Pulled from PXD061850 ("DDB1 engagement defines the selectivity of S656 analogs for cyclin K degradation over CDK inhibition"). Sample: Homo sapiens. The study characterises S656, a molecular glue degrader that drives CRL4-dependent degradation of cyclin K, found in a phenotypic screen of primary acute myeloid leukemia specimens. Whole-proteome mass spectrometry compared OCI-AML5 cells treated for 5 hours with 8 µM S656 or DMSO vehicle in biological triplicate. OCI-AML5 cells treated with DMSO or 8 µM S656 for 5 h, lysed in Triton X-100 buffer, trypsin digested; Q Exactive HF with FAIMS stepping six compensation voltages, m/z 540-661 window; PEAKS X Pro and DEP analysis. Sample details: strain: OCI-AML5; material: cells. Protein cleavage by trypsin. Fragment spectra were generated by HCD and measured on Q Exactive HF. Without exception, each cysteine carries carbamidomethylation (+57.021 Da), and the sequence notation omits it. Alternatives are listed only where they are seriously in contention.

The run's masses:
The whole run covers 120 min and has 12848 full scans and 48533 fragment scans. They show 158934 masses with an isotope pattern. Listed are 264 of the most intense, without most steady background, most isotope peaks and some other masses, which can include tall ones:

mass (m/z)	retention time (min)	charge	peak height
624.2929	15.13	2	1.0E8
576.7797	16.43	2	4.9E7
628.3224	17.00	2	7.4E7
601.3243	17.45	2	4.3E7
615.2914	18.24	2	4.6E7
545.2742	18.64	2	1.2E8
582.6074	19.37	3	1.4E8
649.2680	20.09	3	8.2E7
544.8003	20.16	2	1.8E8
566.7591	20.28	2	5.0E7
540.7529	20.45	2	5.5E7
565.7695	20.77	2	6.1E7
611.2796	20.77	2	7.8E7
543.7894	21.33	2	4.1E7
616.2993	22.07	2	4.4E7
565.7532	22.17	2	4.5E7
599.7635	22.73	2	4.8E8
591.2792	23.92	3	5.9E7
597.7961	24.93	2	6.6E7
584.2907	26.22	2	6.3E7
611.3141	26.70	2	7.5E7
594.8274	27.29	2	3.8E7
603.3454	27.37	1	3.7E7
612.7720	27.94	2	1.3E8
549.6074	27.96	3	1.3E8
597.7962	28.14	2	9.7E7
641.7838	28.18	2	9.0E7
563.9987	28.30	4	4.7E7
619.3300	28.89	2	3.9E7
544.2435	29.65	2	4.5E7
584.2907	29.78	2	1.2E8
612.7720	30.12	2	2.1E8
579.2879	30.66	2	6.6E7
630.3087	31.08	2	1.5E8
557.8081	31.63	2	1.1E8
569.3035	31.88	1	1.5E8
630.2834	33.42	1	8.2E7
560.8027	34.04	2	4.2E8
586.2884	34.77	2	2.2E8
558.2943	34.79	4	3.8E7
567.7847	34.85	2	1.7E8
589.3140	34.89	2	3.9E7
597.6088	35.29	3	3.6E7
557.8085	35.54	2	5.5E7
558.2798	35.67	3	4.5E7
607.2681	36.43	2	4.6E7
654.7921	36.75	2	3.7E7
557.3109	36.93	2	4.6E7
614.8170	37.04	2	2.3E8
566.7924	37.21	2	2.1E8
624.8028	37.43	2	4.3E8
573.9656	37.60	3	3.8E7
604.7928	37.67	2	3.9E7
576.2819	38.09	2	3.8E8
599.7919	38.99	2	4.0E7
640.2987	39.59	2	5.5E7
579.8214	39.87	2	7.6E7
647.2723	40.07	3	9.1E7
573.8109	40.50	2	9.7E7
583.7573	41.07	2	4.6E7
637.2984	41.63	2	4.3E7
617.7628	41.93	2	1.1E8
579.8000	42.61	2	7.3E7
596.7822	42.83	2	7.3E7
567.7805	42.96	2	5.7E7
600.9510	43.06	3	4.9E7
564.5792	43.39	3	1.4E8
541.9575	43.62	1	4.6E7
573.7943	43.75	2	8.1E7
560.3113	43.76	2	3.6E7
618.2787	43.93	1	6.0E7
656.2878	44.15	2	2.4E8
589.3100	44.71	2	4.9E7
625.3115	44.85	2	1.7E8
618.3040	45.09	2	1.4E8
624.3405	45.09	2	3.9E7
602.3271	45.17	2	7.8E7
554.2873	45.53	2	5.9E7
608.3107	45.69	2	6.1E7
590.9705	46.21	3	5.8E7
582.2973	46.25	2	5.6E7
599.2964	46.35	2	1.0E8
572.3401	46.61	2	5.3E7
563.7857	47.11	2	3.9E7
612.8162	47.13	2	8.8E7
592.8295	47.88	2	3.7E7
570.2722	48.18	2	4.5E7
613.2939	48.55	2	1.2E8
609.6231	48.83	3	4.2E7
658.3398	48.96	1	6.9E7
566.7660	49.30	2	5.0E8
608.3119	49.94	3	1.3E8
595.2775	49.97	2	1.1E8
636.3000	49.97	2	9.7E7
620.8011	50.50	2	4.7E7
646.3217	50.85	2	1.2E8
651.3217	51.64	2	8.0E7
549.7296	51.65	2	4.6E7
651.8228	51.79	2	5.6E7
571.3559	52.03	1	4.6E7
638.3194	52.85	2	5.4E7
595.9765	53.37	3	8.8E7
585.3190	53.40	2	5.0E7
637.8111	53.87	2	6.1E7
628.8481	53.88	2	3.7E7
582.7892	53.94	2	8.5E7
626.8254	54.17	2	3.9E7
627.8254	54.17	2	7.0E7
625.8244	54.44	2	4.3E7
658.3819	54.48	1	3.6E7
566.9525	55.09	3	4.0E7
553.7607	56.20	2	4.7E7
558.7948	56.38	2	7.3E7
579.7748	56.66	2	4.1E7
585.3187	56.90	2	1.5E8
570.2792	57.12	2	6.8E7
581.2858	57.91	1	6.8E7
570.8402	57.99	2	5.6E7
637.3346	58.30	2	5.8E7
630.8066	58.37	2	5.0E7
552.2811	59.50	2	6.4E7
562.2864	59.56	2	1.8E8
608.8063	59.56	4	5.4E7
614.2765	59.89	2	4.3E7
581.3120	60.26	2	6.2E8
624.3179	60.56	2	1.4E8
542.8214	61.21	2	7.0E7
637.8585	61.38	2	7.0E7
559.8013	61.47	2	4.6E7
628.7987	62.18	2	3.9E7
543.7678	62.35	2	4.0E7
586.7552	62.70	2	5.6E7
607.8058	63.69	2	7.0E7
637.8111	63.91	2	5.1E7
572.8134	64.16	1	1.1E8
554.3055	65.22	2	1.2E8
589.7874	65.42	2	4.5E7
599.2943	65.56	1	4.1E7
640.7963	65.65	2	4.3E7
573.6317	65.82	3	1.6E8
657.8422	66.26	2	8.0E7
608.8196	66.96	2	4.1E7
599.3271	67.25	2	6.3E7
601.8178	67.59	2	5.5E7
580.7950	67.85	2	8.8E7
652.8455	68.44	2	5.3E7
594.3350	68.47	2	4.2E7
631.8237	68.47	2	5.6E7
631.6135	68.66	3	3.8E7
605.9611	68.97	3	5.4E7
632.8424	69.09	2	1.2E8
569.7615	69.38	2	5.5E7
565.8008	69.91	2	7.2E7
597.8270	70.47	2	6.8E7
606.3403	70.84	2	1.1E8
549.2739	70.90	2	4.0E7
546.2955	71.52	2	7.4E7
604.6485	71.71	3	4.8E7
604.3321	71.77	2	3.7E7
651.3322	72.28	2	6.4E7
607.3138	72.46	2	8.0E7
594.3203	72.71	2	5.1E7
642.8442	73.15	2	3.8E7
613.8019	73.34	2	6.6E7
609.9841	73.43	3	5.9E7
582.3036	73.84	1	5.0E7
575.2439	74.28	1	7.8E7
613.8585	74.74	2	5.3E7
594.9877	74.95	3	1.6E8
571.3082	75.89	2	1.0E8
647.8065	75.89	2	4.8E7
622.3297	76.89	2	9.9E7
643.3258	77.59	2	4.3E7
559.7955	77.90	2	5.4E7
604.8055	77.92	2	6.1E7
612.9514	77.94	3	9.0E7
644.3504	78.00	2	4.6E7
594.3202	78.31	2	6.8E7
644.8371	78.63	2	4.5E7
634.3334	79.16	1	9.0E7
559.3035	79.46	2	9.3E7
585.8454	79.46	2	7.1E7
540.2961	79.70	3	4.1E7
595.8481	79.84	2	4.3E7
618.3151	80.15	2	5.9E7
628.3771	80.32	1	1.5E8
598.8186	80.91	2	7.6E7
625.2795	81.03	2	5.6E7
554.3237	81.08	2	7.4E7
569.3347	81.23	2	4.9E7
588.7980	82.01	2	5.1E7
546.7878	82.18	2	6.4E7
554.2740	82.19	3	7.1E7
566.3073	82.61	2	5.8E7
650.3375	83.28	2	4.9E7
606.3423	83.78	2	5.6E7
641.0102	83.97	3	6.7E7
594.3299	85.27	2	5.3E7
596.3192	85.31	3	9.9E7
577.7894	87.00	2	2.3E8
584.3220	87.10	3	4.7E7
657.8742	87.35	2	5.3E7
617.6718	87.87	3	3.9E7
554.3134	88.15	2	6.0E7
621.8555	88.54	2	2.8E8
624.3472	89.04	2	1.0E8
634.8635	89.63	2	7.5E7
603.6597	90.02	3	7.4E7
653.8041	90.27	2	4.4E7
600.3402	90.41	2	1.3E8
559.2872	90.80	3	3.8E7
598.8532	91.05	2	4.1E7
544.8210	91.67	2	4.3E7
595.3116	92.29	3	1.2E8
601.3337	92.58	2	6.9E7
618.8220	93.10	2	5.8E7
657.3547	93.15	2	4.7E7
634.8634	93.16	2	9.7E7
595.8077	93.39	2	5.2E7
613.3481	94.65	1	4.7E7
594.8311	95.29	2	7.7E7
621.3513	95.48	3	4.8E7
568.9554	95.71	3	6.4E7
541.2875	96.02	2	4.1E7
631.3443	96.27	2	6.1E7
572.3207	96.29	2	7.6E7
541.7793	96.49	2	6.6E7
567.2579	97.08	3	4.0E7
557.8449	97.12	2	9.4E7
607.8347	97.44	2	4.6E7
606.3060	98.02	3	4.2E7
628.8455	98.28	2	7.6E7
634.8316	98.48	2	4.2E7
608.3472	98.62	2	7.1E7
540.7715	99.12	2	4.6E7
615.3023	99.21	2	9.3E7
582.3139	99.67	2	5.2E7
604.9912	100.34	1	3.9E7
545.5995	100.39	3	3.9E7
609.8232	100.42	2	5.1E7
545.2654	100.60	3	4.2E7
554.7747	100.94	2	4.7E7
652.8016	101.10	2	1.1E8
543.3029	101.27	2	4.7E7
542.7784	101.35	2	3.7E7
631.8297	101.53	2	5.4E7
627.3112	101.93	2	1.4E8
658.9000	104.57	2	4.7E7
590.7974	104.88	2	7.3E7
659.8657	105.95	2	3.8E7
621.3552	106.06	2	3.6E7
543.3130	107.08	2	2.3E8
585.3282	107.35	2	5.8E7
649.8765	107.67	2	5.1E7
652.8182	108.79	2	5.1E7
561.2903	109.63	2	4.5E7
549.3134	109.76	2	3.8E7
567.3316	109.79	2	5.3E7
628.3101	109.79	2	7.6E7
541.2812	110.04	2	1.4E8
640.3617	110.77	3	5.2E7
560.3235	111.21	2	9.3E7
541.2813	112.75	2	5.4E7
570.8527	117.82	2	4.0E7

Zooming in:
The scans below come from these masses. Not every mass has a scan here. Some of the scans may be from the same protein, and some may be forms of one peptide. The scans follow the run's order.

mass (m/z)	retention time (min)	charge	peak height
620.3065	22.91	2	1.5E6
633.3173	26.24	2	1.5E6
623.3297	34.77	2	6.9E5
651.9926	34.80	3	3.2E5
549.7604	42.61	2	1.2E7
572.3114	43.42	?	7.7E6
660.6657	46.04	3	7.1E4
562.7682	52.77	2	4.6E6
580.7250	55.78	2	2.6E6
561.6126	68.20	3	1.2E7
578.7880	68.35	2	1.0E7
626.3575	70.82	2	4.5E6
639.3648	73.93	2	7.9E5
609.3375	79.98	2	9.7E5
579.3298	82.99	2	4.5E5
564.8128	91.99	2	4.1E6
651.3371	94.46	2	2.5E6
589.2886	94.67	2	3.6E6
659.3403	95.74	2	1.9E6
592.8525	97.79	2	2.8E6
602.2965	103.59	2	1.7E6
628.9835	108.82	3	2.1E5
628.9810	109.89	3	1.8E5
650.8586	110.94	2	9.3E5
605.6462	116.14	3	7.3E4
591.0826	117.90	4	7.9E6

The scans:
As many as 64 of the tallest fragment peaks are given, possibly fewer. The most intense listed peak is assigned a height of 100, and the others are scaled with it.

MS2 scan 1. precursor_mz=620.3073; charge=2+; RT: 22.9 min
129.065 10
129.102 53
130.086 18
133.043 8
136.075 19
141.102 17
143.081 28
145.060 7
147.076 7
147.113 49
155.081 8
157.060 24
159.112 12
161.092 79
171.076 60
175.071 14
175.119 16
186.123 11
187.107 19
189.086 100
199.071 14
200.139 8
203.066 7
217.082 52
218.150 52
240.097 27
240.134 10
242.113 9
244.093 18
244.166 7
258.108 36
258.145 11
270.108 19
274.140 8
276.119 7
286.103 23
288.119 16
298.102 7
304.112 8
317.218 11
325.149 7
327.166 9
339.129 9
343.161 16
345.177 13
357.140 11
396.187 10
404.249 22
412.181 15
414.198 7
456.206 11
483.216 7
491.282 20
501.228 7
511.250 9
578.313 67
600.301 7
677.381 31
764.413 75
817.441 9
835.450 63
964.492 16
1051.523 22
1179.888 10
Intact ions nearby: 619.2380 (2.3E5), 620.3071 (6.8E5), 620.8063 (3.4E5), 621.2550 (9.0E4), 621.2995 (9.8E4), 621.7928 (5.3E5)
Assignment: TSSEASVSSSVAK (99%)
Peak annotations:
147.113  y_1+
218.150  y_2+
317.218  y_3+
404.249  y_4+
491.282  y_5+
578.313  y_6+
677.381  y_7+
764.413  y_8+
835.450  y_9+
964.492  y_10+
1051.523  y_11+
189.086  b_2+
276.119  b_3+
129.102  y_1-H2O+
130.086  y_1-NH3+
200.139  y_2-H2O+
817.441  y_9-H2O+
171.076  b_2-H2O+
258.108  b_3-H2O+
161.092  a_2+
147.076  int(SS-CO)
157.060  int(SS-H2O)
159.112  int(SV-CO)
175.071  int(SS)
187.107  int(SV)
199.071  int(SE-H2O)
217.082  int(SE)
240.134  int(ASV-H2O)
258.145  int(ASV)
270.108  int(SEA-H2O)
274.140  int(SVS)
286.103  int(SSE-H2O)
288.119  int(SEA)
304.112  int(SSE)
345.177  int(ASVS)

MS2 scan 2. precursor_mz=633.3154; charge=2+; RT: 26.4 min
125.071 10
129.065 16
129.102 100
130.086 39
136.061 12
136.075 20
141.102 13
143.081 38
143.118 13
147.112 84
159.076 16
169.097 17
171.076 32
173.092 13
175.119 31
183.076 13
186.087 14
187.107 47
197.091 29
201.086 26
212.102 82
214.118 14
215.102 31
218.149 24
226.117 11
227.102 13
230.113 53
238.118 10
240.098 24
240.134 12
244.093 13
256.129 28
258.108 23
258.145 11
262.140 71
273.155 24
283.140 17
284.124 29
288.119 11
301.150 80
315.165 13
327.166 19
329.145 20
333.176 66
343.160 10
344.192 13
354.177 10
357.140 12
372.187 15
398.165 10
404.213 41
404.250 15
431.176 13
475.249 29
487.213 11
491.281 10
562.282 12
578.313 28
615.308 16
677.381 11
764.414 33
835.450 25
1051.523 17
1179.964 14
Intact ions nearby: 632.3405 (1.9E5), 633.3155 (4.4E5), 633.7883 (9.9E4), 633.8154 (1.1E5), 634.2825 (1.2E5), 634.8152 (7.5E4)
Compared with scan 1, this peptide measures about 26.02 Da heavier. Shared peaks include scan 1's y_2+, y_4+, y_5+, y_6+, y_7+, y_8+, y_9+ and y_11+. Moved by the same mass: that scan's b_2+ to 215.102.
Assignment: [Delta:H(2)C(2)]-TSSEASVSSSVAK (85%) or another sequence or form (15%)
Peak annotations:
147.112  y_1+
218.149  y_2+
404.250  y_4+
491.281  y_5+
578.313  y_6+
677.381  y_7+
764.414  y_8+
835.450  y_9+
1051.523  y_11+
215.102  b_2+
431.176  b_4+
129.102  y_1-H2O+
130.086  y_1-NH3+
197.091  b_2-H2O+
284.124  b_3-H2O+
187.107  a_2+
240.134  int(ASV-H2O)
258.145  int(ASV)
288.119  int(SEA)

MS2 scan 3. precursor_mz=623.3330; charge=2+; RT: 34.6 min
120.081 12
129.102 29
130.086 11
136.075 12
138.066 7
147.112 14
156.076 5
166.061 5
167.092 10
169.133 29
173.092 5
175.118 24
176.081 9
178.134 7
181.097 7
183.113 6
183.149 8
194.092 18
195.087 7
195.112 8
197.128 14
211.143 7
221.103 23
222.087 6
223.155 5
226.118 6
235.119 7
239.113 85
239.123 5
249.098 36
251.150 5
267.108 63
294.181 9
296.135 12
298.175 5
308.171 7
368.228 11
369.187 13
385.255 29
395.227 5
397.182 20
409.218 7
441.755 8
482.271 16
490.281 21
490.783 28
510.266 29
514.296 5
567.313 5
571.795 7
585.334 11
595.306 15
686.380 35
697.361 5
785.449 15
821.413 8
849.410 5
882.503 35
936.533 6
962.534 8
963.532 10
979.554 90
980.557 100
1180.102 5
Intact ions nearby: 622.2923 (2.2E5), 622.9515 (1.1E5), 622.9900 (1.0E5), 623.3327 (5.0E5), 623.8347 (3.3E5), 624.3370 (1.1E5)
Assignment: HEPPVTAEPIR (99%)
Peak annotations:
175.118  y_1+
385.255  y_3+
514.296  y_4+
585.334  y_5+
686.380  y_6+
785.449  y_7+
882.503  y_8+
441.755  y_8++
979.554  y_9+
490.281  y_9++
267.108  b_2+
368.228  y_3-NH3+
962.534  y_9-NH3+
249.098  b_2-H2O+
239.113  a_2+
169.133  int(PV-CO)
173.092  int(TA)
183.149  int(PI-CO)
195.112  int(PP)
197.128  int(PV)
211.143  int(PI)
294.181  int(PPV)
298.175  int(PVT)
395.227  int(PPVT)
595.306  int(PPVTAE)
963.532  y_9-NH3+ 13C
980.557  y_9+ 13C

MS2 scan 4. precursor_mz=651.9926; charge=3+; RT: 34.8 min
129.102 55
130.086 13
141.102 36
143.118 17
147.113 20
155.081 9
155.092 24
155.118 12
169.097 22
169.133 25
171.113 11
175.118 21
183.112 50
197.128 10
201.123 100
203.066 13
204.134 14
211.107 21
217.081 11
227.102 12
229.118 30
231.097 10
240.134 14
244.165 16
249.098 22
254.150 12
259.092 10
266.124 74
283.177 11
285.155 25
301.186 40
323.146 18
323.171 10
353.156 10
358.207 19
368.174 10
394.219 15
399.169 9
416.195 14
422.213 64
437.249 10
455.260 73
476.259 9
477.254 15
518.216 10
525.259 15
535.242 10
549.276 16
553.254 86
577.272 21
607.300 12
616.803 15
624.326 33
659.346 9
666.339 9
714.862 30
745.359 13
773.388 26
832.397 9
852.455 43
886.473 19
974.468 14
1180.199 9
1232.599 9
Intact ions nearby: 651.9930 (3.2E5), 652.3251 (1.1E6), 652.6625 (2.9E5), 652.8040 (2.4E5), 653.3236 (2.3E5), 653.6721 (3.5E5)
Assignment: EVEPAPVGGEHPSAAAPGPGK (99%)
Peak annotations:
147.113  y_1+
204.134  y_2+
301.186  y_3+
358.207  y_4+
455.260  y_5+
852.455  y_10+
1232.599  y_14+
616.803  y_14++
666.339  y_15++
714.862  y_16++
229.118  b_2+
129.102  y_1-H2O+
130.086  y_1-NH3+
283.177  y_3-H2O+
211.107  b_2-H2O+
201.123  a_2+
240.134  int(AAP)
254.150  int(PVG)
323.171  int(APGP)
577.272  int(PVGGEH)

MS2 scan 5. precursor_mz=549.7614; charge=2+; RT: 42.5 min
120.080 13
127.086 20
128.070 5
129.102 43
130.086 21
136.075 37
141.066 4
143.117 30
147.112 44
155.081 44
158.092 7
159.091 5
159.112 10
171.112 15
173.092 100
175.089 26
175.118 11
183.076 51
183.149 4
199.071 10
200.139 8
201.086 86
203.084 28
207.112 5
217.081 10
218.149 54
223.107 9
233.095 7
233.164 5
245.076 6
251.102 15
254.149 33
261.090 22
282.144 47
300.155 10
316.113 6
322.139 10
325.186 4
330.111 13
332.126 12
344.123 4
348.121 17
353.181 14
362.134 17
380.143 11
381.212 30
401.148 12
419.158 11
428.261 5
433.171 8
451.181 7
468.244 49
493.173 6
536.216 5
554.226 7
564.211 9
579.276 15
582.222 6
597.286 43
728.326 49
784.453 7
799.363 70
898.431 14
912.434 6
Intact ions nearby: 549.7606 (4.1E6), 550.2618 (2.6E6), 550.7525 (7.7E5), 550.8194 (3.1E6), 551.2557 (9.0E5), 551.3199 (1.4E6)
Assignment: EAVAMESYAK (99%)
Peak annotations:
147.112  y_1+
218.149  y_2+
381.212  y_3+
468.244  y_4+
597.286  y_5+
728.326  y_6+
799.363  y_7+
898.431  y_8+
201.086  b_2+
300.155  b_3+
129.102  y_1-H2O+
130.086  y_1-NH3+
200.139  y_2-H2O+
579.276  y_5-H2O+
183.076  b_2-H2O+
282.144  b_3-H2O+
353.181  b_4-H2O+
173.092  a_2+
143.117  int(AV-CO)
171.112  int(AV)
175.089  int(AM-CO)
199.071  int(ES-H2O)
203.084  int(AM)
217.081  int(ES)
223.107  int(SY-CO)
233.095  int(ME-CO)
251.102  int(SY)
261.090  int(ME)
322.139  int(SYA)
330.111  int(MES-H2O)
332.126  int(AME)
348.121  int(MES)
362.134  int(ESY-H2O)
380.143  int(ESY)
419.158  int(AMES)
451.181  int(ESYA)
136.075  imm(Y)

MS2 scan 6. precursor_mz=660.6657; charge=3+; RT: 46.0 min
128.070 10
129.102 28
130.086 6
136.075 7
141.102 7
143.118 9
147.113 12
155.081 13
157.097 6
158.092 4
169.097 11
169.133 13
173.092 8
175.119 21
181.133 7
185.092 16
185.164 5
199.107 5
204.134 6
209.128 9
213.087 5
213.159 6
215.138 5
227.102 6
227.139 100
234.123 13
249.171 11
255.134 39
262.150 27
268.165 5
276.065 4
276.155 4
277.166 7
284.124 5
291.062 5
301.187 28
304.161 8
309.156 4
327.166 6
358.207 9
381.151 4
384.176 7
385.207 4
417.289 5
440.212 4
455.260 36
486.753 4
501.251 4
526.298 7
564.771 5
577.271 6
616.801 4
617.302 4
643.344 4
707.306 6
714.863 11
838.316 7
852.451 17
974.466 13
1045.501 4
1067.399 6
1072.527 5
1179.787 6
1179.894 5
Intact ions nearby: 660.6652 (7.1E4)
Compared with scan 4, the neutral mass is about 26.02 Da heavier. Shared peaks include that scan's y_1+, y_2+, y_3+, y_4+, y_5+, y_10+, y_14++ and y_16++. Moved by the same mass: scan 4's b_2+ to 255.134.
Assignment: [Delta:H(2)C(2)]-EVEPAPVGGEHPSAAAPGPGK (90%)
Peak annotations:
147.113  y_1+
204.134  y_2+
301.187  y_3+
358.207  y_4+
455.260  y_5+
526.298  y_6+
852.451  y_10+
616.801  y_14++
714.863  y_16++
255.134  b_2+
384.176  b_3+
564.771  b_11++
129.102  y_1-H2O+
130.086  y_1-NH3+
128.070  a_1+
227.139  a_2+
141.102  int(PA-CO)
155.081  int(PG)
157.097  int(VG)
169.097  int(PA)
185.092  int(PS)
199.107  int(EP-CO)
227.102  int(EP)
268.165  int(APV)
309.156  int(PGPG)
327.166  int(PSAA)
381.151  int(GGEH)
440.212  int(PVGGE)
577.271  int(PVGGEH)
617.302  y_14++ 13C

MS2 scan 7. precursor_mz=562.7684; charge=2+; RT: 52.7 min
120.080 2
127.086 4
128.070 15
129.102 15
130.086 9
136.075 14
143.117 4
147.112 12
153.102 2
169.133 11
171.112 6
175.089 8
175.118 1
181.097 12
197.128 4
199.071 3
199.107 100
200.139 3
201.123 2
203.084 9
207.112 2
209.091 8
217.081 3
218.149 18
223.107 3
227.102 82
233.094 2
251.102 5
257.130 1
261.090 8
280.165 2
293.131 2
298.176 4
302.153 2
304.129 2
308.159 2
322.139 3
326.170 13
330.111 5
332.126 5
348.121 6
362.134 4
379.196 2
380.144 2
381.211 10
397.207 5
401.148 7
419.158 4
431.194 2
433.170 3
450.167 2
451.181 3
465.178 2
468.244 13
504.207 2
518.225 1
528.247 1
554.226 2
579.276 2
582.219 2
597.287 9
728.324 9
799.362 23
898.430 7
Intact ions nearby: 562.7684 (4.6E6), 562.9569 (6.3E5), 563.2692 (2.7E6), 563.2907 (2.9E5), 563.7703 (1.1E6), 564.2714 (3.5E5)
Against scan 5, the neutral mass is about 26.01 Da heavier. The peaks in common include scan 5's y_1+, y_2+, y_3+, y_4+, y_5+, y_6+, y_7+ and y_8+. Shifted by that mass: that scan's b_2+ to 227.102, b_3+ to 326.170.
Assignment: [Delta:H(2)C(2)]-EAVAMESYAK (85%) or another sequence or form (15%)
Peak annotations:
147.112  y_1+
218.149  y_2+
381.211  y_3+
468.244  y_4+
597.287  y_5+
728.324  y_6+
799.362  y_7+
898.430  y_8+
227.102  b_2+
326.170  b_3+
397.207  b_4+
528.247  b_5+
129.102  y_1-H2O+
130.086  y_1-NH3+
200.139  y_2-H2O+
201.123  y_2-NH3+
579.276  y_5-H2O+
209.091  b_2-H2O+
308.159  b_3-H2O+
379.196  b_4-H2O+
128.070  a_1+
199.107  a_2+
298.176  a_3+
143.117  int(AV-CO)
171.112  int(AV)
175.089  int(AM-CO)
199.071  int(ES-H2O)
203.084  int(AM)
217.081  int(ES)
223.107  int(SY-CO)
233.094  int(ME-CO)
251.102  int(SY)
261.090  int(ME)
302.153  int(VAM)
304.129  int(SYA-H2O)
322.139  int(SYA)
330.111  int(MES-H2O)
332.126  int(AME)
348.121  int(MES)
362.134  int(ESY-H2O)
380.144  int(ESY)
419.158  int(AMES)
431.194  int(VAME)
451.181  int(ESYA)
136.075  imm(Y)

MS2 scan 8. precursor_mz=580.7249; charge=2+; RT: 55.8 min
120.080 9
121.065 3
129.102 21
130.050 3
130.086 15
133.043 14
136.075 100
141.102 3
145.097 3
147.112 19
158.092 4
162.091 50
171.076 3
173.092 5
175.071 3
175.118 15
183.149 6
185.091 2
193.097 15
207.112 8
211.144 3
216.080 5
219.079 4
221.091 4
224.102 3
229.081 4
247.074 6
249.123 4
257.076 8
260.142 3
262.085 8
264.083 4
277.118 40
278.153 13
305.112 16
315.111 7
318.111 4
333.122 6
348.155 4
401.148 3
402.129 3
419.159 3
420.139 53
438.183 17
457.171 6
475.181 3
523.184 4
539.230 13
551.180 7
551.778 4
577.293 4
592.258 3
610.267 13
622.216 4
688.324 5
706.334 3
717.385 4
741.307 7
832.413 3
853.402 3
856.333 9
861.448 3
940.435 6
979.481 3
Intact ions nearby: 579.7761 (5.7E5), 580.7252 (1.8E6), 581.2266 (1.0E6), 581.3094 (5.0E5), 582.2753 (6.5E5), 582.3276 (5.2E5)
Assignment: [Delta:H(2)C(2)]-YDDMATCMK (90%)
Peak annotations:
147.112  y_1+
278.153  y_2+
438.183  y_3+
539.230  y_4+
610.267  y_5+
741.307  y_6+
856.333  y_7+
305.112  b_2+
420.139  b_3+
551.180  b_4+
622.216  b_5+
129.102  y_1-H2O+
130.086  y_1-NH3+
260.142  y_2-H2O+
592.258  y_5-H2O+
402.129  b_3-H2O+
162.091  a_1+
277.118  a_2+
523.184  a_4+
145.097  int(AT-CO)
173.092  int(AT)
219.079  int(DM-CO)
247.074  int(DM)
262.085  int(TC)
315.111  int(ATC-H2O)
318.111  int(DMA)
333.122  int(ATC)
419.159  int(DMAT)
133.043  imm(C(cam))
136.075  imm(Y)

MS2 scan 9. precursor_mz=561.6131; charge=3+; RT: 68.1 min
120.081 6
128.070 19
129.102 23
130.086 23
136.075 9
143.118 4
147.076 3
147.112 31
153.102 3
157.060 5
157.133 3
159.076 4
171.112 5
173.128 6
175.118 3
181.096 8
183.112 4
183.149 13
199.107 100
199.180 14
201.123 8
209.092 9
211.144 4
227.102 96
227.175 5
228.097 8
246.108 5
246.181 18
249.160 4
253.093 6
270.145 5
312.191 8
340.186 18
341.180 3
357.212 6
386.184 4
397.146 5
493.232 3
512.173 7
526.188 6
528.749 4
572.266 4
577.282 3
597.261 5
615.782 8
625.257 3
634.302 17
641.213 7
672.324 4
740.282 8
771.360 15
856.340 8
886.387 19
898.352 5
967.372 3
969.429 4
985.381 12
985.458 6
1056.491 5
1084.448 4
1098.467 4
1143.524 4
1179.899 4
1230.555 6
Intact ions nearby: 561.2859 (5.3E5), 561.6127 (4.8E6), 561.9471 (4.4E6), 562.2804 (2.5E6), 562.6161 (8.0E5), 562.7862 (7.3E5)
Assignment: [Delta:H(2)C(2)]-EALLSSAVDHGSDEVK (90%)
Peak annotations:
147.112  y_1+
246.181  y_2+
577.282  y_5+
634.302  y_6+
771.360  y_7+
386.184  y_7++
886.387  y_8+
985.458  y_9+
493.232  y_9++
1056.491  y_10+
528.749  y_10++
1143.524  y_11+
572.266  y_11++
1230.555  y_12+
615.782  y_12++
672.324  y_13++
227.102  b_2+
340.186  b_3+
129.102  y_1-H2O+
130.086  y_1-NH3+
357.212  y_3-H2O+
209.092  b_2-H2O+
128.070  a_1+
199.107  a_2+
312.191  a_3+
143.118  int(AV-CO)
159.076  int(SA)
171.112  int(AV)
173.128  int(LS-CO)
183.112  int(LS-H2O)
199.180  int(LL-CO)
201.123  int(LS)
227.175  int(LL)
228.097  int(SSA-H2O)
246.108  int(SSA)
253.093  int(DH)
397.146  int(DHGS)

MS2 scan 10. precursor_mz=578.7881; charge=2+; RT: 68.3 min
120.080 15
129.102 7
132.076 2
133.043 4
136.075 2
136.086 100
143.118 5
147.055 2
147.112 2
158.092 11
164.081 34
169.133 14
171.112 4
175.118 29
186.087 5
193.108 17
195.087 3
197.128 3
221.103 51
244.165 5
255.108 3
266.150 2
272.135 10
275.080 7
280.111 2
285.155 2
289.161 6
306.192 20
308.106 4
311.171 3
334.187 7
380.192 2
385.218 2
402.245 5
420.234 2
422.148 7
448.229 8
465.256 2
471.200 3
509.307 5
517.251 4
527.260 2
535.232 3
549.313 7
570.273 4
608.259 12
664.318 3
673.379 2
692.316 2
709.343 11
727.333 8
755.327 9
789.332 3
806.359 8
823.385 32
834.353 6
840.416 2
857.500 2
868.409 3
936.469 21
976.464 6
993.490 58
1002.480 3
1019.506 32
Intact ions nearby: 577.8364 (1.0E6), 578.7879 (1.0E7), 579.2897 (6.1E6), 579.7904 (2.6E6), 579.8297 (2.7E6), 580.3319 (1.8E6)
Assignment: [Delta:H(2)C(2)]-HGINCFINR (85%) or another sequence or form (15%)
Peak annotations:
175.118  y_1+
289.161  y_2+
402.245  y_3+
549.313  y_4+
709.343  y_5+
823.385  y_6+
936.469  y_7+
993.490  y_8+
164.081  b_1+
221.103  b_2+
334.187  b_3+
448.229  b_4+
608.259  b_5+
755.327  b_6+
868.409  b_7+
158.092  y_1-NH3+
272.135  y_2-NH3+
385.218  y_3-NH3+
692.316  y_5-NH3+
806.359  y_6-NH3+
976.464  y_8-NH3+
136.086  a_1+
193.108  a_2+
306.192  a_3+
420.234  a_4+
727.333  a_6+
840.416  a_7+
570.273  precursor-NH3++
143.118  int(GI-CO)
171.112  int(GI)
275.080  int(NC)
280.111  int(CF-CO)
285.155  int(GIN)
308.106  int(CF)
422.148  int(NCF)
535.232  int(INCF)
120.080  imm(F)
133.043  imm(C(cam))

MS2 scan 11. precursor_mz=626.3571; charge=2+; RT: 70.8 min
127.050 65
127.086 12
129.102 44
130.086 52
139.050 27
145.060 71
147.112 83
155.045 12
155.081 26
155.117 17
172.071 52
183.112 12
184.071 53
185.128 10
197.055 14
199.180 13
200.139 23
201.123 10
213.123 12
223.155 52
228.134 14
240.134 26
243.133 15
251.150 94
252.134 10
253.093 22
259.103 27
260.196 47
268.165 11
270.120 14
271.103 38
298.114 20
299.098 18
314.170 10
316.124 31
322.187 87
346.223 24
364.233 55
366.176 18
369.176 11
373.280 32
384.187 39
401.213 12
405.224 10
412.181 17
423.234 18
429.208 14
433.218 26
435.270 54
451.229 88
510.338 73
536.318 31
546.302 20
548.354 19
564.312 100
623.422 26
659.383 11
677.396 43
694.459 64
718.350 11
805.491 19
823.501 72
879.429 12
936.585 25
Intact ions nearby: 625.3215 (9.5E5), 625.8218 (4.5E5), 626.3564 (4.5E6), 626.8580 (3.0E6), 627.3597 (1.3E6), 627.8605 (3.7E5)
Assignment: GSGNLEAIHIIK (99%)
Peak annotations:
147.112  y_1+
260.196  y_2+
373.280  y_3+
510.338  y_4+
623.422  y_5+
694.459  y_6+
823.501  y_7+
936.585  y_8+
145.060  b_2+
316.124  b_4+
429.208  b_5+
879.429  b_9+
129.102  y_1-H2O+
130.086  y_1-NH3+
805.491  y_7-H2O+
127.050  b_2-H2O+
184.071  b_3-H2O+
298.114  b_4-H2O+
299.098  b_4-NH3+
412.181  b_5-NH3+
401.213  a_5+
259.103  int(SGN)
314.170  int(LEA)
322.187  int(AIH)
364.233  int(IHI)
435.270  int(AIHI)
451.229  int(EAIH)

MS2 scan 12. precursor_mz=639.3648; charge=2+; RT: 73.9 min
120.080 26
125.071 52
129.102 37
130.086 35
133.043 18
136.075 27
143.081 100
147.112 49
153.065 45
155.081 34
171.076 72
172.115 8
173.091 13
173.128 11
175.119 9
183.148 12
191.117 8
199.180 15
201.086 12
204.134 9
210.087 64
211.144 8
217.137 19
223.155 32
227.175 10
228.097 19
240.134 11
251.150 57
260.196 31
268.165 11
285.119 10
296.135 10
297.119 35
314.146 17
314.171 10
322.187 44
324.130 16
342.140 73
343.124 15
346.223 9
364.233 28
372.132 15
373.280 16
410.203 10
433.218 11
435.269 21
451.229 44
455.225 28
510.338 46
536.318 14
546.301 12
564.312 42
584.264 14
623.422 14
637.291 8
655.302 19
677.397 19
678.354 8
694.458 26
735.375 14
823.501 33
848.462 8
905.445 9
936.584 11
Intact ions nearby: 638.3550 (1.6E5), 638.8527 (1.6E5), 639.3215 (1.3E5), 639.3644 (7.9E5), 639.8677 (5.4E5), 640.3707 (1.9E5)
Relative to scan 11, this peptide measures about 26.02 Da heavier. The peaks in common include that scan's y_1+, y_2+, y_3+, y_4+, y_5+, y_6+, y_7+ and y_8+. Shifted by that mass: that scan's b_2+ to 171.076, b_4+ to 342.140, b_5+ to 455.225, b_9+ to 905.445.
Assignment: [Delta:H(2)C(2)]-GSGNLEAIHIIK (90%)
Peak annotations:
147.112  y_1+
260.196  y_2+
373.280  y_3+
510.338  y_4+
623.422  y_5+
694.458  y_6+
823.501  y_7+
936.584  y_8+
171.076  b_2+
228.097  b_3+
342.140  b_4+
455.225  b_5+
584.264  b_6+
655.302  b_7+
905.445  b_9+
129.102  y_1-H2O+
130.086  y_1-NH3+
153.065  b_2-H2O+
210.087  b_3-H2O+
324.130  b_4-H2O+
637.291  b_7-H2O+
143.081  a_2+
314.146  a_4+
173.091  int(EA-CO)
199.180  int(II-CO)
201.086  int(EA)
223.155  int(IH-CO)
227.175  int(II)
251.150  int(IH)
314.171  int(LEA)
322.187  int(AIH)
364.233  int(IHI)
435.269  int(AIHI)
451.229  int(EAIH)

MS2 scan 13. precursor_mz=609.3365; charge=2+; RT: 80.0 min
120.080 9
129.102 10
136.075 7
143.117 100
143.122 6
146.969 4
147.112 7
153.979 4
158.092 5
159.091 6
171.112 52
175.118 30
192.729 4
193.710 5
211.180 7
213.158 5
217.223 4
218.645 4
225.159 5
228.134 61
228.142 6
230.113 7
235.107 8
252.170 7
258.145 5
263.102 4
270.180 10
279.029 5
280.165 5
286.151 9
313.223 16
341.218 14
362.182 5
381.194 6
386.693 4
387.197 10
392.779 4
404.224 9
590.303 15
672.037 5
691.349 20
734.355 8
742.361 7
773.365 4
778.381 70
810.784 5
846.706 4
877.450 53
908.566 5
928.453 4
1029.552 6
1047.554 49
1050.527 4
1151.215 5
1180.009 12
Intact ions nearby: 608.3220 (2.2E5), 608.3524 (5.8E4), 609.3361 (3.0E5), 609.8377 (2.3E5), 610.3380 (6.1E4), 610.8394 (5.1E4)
Assignment: AVGLVSTWTQR (99%)
Peak annotations:
175.118  y_1+
404.224  y_3+
590.303  y_4+
691.349  y_5+
778.381  y_6+
877.450  y_7+
1047.554  y_9+
171.112  b_2+
228.134  b_3+
341.218  b_4+
158.092  y_1-NH3+
286.151  y_2-NH3+
387.197  y_3-NH3+
1029.552  y_9-H2O+
143.117  a_2+
313.223  a_4+
213.158  int(LV)
230.113  int(TQ)
270.180  int(VGL)
159.091  imm(W)

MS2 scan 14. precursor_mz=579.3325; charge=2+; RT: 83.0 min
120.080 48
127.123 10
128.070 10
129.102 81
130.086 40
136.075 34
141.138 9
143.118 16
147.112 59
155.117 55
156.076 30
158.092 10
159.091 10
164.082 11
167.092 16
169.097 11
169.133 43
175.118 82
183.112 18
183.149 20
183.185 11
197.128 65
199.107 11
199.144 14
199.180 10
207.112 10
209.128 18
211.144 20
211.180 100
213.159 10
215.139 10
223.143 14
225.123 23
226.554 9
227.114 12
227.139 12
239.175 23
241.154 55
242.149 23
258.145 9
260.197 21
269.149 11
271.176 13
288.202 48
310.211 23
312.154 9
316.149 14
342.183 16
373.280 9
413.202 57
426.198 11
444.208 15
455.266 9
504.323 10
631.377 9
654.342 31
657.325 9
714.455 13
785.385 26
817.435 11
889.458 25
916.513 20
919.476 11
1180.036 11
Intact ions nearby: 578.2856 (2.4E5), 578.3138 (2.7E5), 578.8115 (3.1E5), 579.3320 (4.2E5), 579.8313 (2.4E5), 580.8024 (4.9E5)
Assignment: [Delta:H(2)C(2)]-SKSDPIMLLK (80%) or another sequence or form (20%)
Peak annotations:
147.112  y_1+
260.197  y_2+
373.280  y_3+
504.323  y_4+
714.455  y_6+
916.513  y_8+
242.149  b_2+
444.208  b_4+
654.342  b_6+
785.385  b_7+
129.102  y_1-H2O+
130.086  y_1-NH3+
225.123  b_2-NH3+
312.154  b_3-NH3+
426.198  b_4-H2O+
342.183  int(PIM)
413.202  int(SDPI)
455.266  int(PIML)

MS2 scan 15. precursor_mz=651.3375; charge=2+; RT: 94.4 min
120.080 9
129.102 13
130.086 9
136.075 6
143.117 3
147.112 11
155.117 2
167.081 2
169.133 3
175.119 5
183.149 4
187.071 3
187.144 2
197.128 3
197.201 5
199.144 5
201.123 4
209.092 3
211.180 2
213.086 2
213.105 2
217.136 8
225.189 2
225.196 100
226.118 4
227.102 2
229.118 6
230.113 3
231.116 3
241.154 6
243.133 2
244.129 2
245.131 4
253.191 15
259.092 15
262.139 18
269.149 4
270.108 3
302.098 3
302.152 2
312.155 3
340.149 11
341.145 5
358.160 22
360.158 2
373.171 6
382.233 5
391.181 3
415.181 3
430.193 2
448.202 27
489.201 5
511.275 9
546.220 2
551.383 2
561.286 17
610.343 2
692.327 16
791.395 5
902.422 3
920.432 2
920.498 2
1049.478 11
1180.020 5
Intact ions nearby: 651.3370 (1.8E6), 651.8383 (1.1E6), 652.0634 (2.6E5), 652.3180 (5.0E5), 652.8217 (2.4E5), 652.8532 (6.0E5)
Assignment: [Delta:H(2)C(2)]-LIEEVMIGEDK (90%)
Peak annotations:
147.112  y_1+
262.139  y_2+
391.181  y_3+
448.202  y_4+
561.286  y_5+
692.327  y_6+
791.395  y_7+
920.432  y_8+
1049.478  y_9+
253.191  b_2+
382.233  b_3+
511.275  b_4+
610.343  b_5+
129.102  y_1-H2O+
130.086  y_1-NH3+
244.129  y_2-H2O+
373.171  y_3-H2O+
430.193  y_4-H2O+
902.422  y_8-H2O+
225.196  a_2+
187.071  int(GE)
201.123  int(EV-CO)
217.136  int(MI-CO)
229.118  int(EV)
231.116  int(VM)
243.133  int(IE)
245.131  int(MI)
259.092  int(EE)
302.098  int(GED)
302.152  int(MIG)
340.149  int(EEV-H2O)
358.160  int(EEV)
360.158  int(EVM)
415.181  int(IGED)
489.201  int(EEVM)

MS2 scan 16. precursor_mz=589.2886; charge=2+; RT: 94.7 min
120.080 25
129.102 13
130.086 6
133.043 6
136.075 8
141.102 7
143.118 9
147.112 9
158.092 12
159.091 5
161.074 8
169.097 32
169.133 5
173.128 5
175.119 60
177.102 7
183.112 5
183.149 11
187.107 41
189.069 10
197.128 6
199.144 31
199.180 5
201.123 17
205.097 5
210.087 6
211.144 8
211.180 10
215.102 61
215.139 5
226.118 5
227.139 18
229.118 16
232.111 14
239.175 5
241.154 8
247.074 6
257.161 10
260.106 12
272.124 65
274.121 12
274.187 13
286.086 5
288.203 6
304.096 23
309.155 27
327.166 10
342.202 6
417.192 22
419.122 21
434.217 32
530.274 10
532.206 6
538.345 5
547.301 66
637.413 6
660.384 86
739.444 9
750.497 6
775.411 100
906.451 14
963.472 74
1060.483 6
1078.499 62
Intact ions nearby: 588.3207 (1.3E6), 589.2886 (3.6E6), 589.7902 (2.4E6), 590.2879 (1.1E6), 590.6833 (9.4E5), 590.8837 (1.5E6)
Assignment: VDGMDILCVR (99%)
Peak annotations:
175.119  y_1+
274.187  y_2+
434.217  y_3+
547.301  y_4+
660.384  y_5+
775.411  y_6+
906.451  y_7+
963.472  y_8+
1078.499  y_9+
215.102  b_2+
272.124  b_3+
158.092  y_1-NH3+
257.161  y_2-NH3+
417.192  y_3-NH3+
530.274  y_4-NH3+
1060.483  y_9-H2O+
187.107  a_2+
161.074  int(GM-CO)
189.069  int(GM)
201.123  int(DI-CO)
229.118  int(DI)
232.111  int(CV-CO)
247.074  int(MD)
260.106  int(CV)
274.121  int(LC)
304.096  int(DGM)
342.202  int(DIL)
419.122  int(DGMD)
133.043  imm(C(cam))

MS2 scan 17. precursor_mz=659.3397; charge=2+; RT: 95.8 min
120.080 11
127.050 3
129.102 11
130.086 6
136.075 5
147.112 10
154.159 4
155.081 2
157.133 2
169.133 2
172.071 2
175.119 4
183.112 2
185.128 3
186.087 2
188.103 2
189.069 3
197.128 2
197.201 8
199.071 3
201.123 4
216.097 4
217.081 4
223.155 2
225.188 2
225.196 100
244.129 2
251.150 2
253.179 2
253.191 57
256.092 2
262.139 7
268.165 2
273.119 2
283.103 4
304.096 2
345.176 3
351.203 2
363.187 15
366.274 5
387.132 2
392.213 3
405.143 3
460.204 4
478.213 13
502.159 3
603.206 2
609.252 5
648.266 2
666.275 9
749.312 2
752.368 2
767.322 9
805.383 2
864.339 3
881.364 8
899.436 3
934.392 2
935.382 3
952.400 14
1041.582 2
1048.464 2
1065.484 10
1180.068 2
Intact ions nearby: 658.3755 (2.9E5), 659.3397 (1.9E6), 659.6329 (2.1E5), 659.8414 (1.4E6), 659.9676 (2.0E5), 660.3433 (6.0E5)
Assignment: [Delta:H(2)C(2)]-ILIANTGMDTDK (85%) or another sequence or form (15%)
Peak annotations:
147.112  y_1+
262.139  y_2+
363.187  y_3+
478.213  y_4+
609.252  y_5+
666.275  y_6+
767.322  y_7+
881.364  y_8+
952.400  y_9+
1065.484  y_10+
253.191  b_2+
366.274  b_3+
129.102  y_1-H2O+
130.086  y_1-NH3+
244.129  y_2-H2O+
345.176  y_3-H2O+
460.204  y_4-H2O+
648.266  y_6-H2O+
749.312  y_7-H2O+
864.339  y_8-NH3+
934.392  y_9-H2O+
935.382  y_9-NH3+
1048.464  y_10-NH3+
225.196  a_2+
157.133  int(IA-CO)
185.128  int(IA)
186.087  int(AN)
188.103  int(NT-CO)
189.069  int(GM)
199.071  int(DT-H2O)
216.097  int(NT)
217.081  int(DT)
273.119  int(NTG)
304.096  int(GMD)
405.143  int(TGMD)

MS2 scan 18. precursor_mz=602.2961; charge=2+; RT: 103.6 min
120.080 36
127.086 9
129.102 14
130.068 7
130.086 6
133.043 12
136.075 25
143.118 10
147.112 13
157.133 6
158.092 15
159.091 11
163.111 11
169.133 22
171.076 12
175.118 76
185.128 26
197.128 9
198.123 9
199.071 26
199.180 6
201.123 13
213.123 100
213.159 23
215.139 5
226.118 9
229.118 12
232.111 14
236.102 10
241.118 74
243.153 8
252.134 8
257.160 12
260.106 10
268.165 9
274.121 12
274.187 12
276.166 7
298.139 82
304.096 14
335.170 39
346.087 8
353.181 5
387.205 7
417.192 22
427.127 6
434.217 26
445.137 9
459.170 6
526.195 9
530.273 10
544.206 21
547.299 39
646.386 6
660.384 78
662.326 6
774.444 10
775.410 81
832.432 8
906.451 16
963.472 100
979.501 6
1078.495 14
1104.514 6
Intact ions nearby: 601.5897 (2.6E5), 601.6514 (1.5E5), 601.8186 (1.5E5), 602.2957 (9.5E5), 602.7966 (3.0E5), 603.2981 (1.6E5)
Compared with scan 16, this peptide measures about 26.02 Da heavier. Shared peaks include that scan's y_2+, y_3+, y_4+, y_5+, y_6+, y_7+, y_8+ and y_9+. Shifted by that mass: scan 16's b_2+ to 241.118, b_3+ to 298.139.
Assignment: [Delta:H(2)C(2)]-VDGMDILCVR (90%)
Peak annotations:
175.118  y_1+
274.187  y_2+
434.217  y_3+
547.299  y_4+
660.384  y_5+
775.410  y_6+
906.451  y_7+
963.472  y_8+
1078.495  y_9+
241.118  b_2+
298.139  b_3+
544.206  b_5+
158.092  y_1-NH3+
257.160  y_2-NH3+
417.192  y_3-NH3+
530.273  y_4-NH3+
526.195  b_5-H2O+
213.123  a_2+
201.123  int(DI-CO)
229.118  int(DI)
232.111  int(CV-CO)
260.106  int(CV)
274.121  int(LC)
304.096  int(DGM)
387.205  int(ILC)
133.043  imm(C(cam))

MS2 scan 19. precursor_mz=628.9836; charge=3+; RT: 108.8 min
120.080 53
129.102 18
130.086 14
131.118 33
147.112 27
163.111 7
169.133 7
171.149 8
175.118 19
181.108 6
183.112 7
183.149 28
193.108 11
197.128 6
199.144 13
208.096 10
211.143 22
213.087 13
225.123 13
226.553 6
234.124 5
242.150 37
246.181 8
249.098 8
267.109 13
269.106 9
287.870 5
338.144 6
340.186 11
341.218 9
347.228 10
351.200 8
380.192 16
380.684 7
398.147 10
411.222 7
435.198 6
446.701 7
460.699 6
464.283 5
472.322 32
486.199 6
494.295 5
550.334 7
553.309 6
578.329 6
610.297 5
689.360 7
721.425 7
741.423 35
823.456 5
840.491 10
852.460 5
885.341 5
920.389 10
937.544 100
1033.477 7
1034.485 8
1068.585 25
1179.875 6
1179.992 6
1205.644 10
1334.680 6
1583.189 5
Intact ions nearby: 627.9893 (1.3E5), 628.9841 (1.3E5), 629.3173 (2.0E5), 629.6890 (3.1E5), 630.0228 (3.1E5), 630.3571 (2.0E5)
Assignment: [Delta:H(2)C(2)]-LAEAHPDCLMLNFTVK (90%)
Peak annotations:
147.112  y_1+
246.181  y_2+
347.228  y_3+
494.295  y_4+
721.425  y_6+
852.460  y_7+
211.143  b_2+
340.186  b_3+
411.222  b_4+
380.684  b_7++
920.389  b_8+
460.699  b_8++
1033.477  b_9+
129.102  y_1-H2O+
130.086  y_1-NH3+
183.149  a_2+
338.144  int(EAH)
435.198  int(EAHP)
486.199  int(PDCL)
120.080  imm(F)
1034.485  b_9+ 13C

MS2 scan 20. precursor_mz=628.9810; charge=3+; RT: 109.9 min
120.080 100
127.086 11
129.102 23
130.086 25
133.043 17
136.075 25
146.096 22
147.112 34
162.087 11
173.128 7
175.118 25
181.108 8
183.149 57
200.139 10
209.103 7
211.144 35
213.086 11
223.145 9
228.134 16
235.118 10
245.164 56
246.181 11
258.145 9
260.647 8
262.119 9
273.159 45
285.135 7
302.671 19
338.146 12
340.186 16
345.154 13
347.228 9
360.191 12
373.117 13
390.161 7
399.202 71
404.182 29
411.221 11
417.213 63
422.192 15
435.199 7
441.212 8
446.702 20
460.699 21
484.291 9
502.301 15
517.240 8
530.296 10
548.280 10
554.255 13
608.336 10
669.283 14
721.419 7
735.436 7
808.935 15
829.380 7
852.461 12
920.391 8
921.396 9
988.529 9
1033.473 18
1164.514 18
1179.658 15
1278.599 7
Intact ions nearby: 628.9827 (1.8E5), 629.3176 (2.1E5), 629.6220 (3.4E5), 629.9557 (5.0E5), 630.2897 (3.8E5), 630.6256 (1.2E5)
The same precursor as scan 19. The peaks in common include scan 19's b_8+, b_8++, b_9+, y_1+, y_2+, y_3+, y_6+ and y_7+.
Assignment: [Delta:H(2)C(2)]-LAEAHPDCLMLNFTVK (85%) or another sequence or form (15%)
Peak annotations:
147.112  y_1+
246.181  y_2+
347.228  y_3+
608.336  y_5+
721.419  y_6+
852.461  y_7+
211.144  b_2+
340.186  b_3+
411.221  b_4+
548.280  b_5+
920.391  b_8+
460.699  b_8++
1033.473  b_9+
517.240  b_9++
1164.514  b_10+
129.102  y_1-H2O+
130.086  y_1-NH3+
829.380  y_14-NH3++
183.149  a_2+
338.146  int(EAH)
373.117  int(PDC)
435.199  int(EAHP)
120.080  imm(F)
133.043  imm(C(cam))
921.396  b_8+ 13C

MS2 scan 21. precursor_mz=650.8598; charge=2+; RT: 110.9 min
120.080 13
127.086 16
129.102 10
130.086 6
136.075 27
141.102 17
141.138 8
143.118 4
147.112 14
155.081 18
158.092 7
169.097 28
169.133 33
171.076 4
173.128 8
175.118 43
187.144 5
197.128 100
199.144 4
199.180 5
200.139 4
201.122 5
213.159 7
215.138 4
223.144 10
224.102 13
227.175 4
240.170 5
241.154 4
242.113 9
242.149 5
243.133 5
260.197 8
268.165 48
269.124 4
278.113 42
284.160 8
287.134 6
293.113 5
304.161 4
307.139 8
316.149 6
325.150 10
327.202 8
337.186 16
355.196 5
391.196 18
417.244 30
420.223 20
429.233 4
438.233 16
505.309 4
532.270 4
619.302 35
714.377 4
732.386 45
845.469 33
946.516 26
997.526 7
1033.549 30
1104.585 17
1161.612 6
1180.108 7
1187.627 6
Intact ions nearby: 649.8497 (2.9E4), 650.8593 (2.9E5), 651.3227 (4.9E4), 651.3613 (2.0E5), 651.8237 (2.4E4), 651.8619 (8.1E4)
Assignment: [Delta:H(2)C(2)]-IGASTLLSDIER (85%) or another sequence or form (15%)
Peak annotations:
175.118  y_1+
304.161  y_2+
417.244  y_3+
532.270  y_4+
619.302  y_5+
732.386  y_6+
845.469  y_7+
946.516  y_8+
1033.549  y_9+
1104.585  y_10+
1161.612  y_11+
197.128  b_2+
268.165  b_3+
355.196  b_4+
158.092  y_1-NH3+
287.134  y_2-NH3+
714.377  y_6-H2O+
337.186  b_4-H2O+
438.233  b_5-H2O+
169.133  a_2+
240.170  a_3+
327.202  a_4+
173.128  int(LS-CO)
187.144  int(TL-CO)
199.180  int(LL-CO)
201.122  int(LS)
215.138  int(TL)
227.175  int(LL)
243.133  int(IE)
316.149  int(LSD)
429.233  int(LLSD)

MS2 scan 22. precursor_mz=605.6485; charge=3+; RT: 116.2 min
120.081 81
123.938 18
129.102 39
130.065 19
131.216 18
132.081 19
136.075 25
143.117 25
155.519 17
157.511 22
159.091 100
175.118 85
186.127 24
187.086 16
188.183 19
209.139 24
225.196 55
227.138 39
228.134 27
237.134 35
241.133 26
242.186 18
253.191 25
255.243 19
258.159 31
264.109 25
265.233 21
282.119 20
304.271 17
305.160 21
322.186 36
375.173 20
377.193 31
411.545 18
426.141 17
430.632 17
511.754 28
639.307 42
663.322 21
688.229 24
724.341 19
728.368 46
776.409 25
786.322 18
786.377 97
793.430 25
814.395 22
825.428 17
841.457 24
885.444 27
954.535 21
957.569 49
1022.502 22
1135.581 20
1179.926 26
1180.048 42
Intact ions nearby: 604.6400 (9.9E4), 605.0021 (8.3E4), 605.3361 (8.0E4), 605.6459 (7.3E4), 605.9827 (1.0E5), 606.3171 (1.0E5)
Assignment: WVGHSLLHVFSTEFR (99%)
Peak annotations:
175.118  y_1+
322.186  y_2+
639.307  y_5+
786.377  y_6+
885.444  y_7+
1022.502  y_8+
511.754  y_8++
1135.581  y_9+
793.430  b_7+
305.160  y_2-NH3+
728.368  y_12-NH3++
258.159  a_2+
264.109  int(GHS-H2O)
282.119  int(GHS)
120.081  imm(F)
159.091  imm(W)

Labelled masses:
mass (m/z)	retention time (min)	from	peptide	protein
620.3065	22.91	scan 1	TSSEASVSSSVAK	CDKN2AIP
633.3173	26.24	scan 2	[Delta:H(2)C(2)]-TSSEASVSSSVAK	CDKN2AIP
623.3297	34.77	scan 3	HEPPVTAEPIR	RPUSD2
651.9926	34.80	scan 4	EVEPAPVGGEHPSAAAPGPGK	RPUSD2
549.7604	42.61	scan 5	EAVAMESYAK	CCT2
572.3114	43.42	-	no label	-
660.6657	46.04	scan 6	[Delta:H(2)C(2)]-EVEPAPVGGEHPSAAAPGPGK	RPUSD2
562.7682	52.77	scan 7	[Delta:H(2)C(2)]-EAVAMESYAK	CCT2
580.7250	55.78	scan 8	[Delta:H(2)C(2)]-YDDMATCMK	YWHAQ
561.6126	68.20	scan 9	[Delta:H(2)C(2)]-EALLSSAVDHGSDEVK	CCT2
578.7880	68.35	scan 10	[Delta:H(2)C(2)]-HGINCFINR	CCT2
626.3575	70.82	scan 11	GSGNLEAIHIIK	CCT2
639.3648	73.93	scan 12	[Delta:H(2)C(2)]-GSGNLEAIHIIK	CCT2
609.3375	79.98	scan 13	AVGLVSTWTQR	FGD3
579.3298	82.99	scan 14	[Delta:H(2)C(2)]-SKSDPIMLLK (uncertain)	PDHA1, if the peptide is right
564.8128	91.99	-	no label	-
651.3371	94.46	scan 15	[Delta:H(2)C(2)]-LIEEVMIGEDK	CCT2
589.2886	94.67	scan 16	VDGMDILCVR	PDHA1
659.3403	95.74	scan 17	[Delta:H(2)C(2)]-ILIANTGMDTDK	CCT2
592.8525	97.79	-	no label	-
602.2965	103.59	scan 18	[Delta:H(2)C(2)]-VDGMDILCVR	PDHA1
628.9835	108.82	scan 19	[Delta:H(2)C(2)]-LAEAHPDCLMLNFTVK	NELFCD
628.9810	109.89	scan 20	[Delta:H(2)C(2)]-LAEAHPDCLMLNFTVK	NELFCD
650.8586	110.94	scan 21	[Delta:H(2)C(2)]-IGASTLLSDIER	DERA
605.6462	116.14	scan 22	WVGHSLLHVFSTEFR	RPUSD2
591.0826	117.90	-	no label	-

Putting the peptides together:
- Scans 3, 4, 6 and 22: 3 peptides of Pseudouridylate synthase RPUSD2 (RPUSD2, Q8IZ73). These scans cover residues 78-98, 157-171 and 214-224 of its 545 residues.
- Scans 5, 7, 9, 10, 11, 12, 15 and 17: 6 peptides of T-complex protein 1 subunit beta (CCT2, P78371). These scans cover residues 139-154, 192-203, 237-248, 285-293, 348-358 and 432-441 of its 535 residues.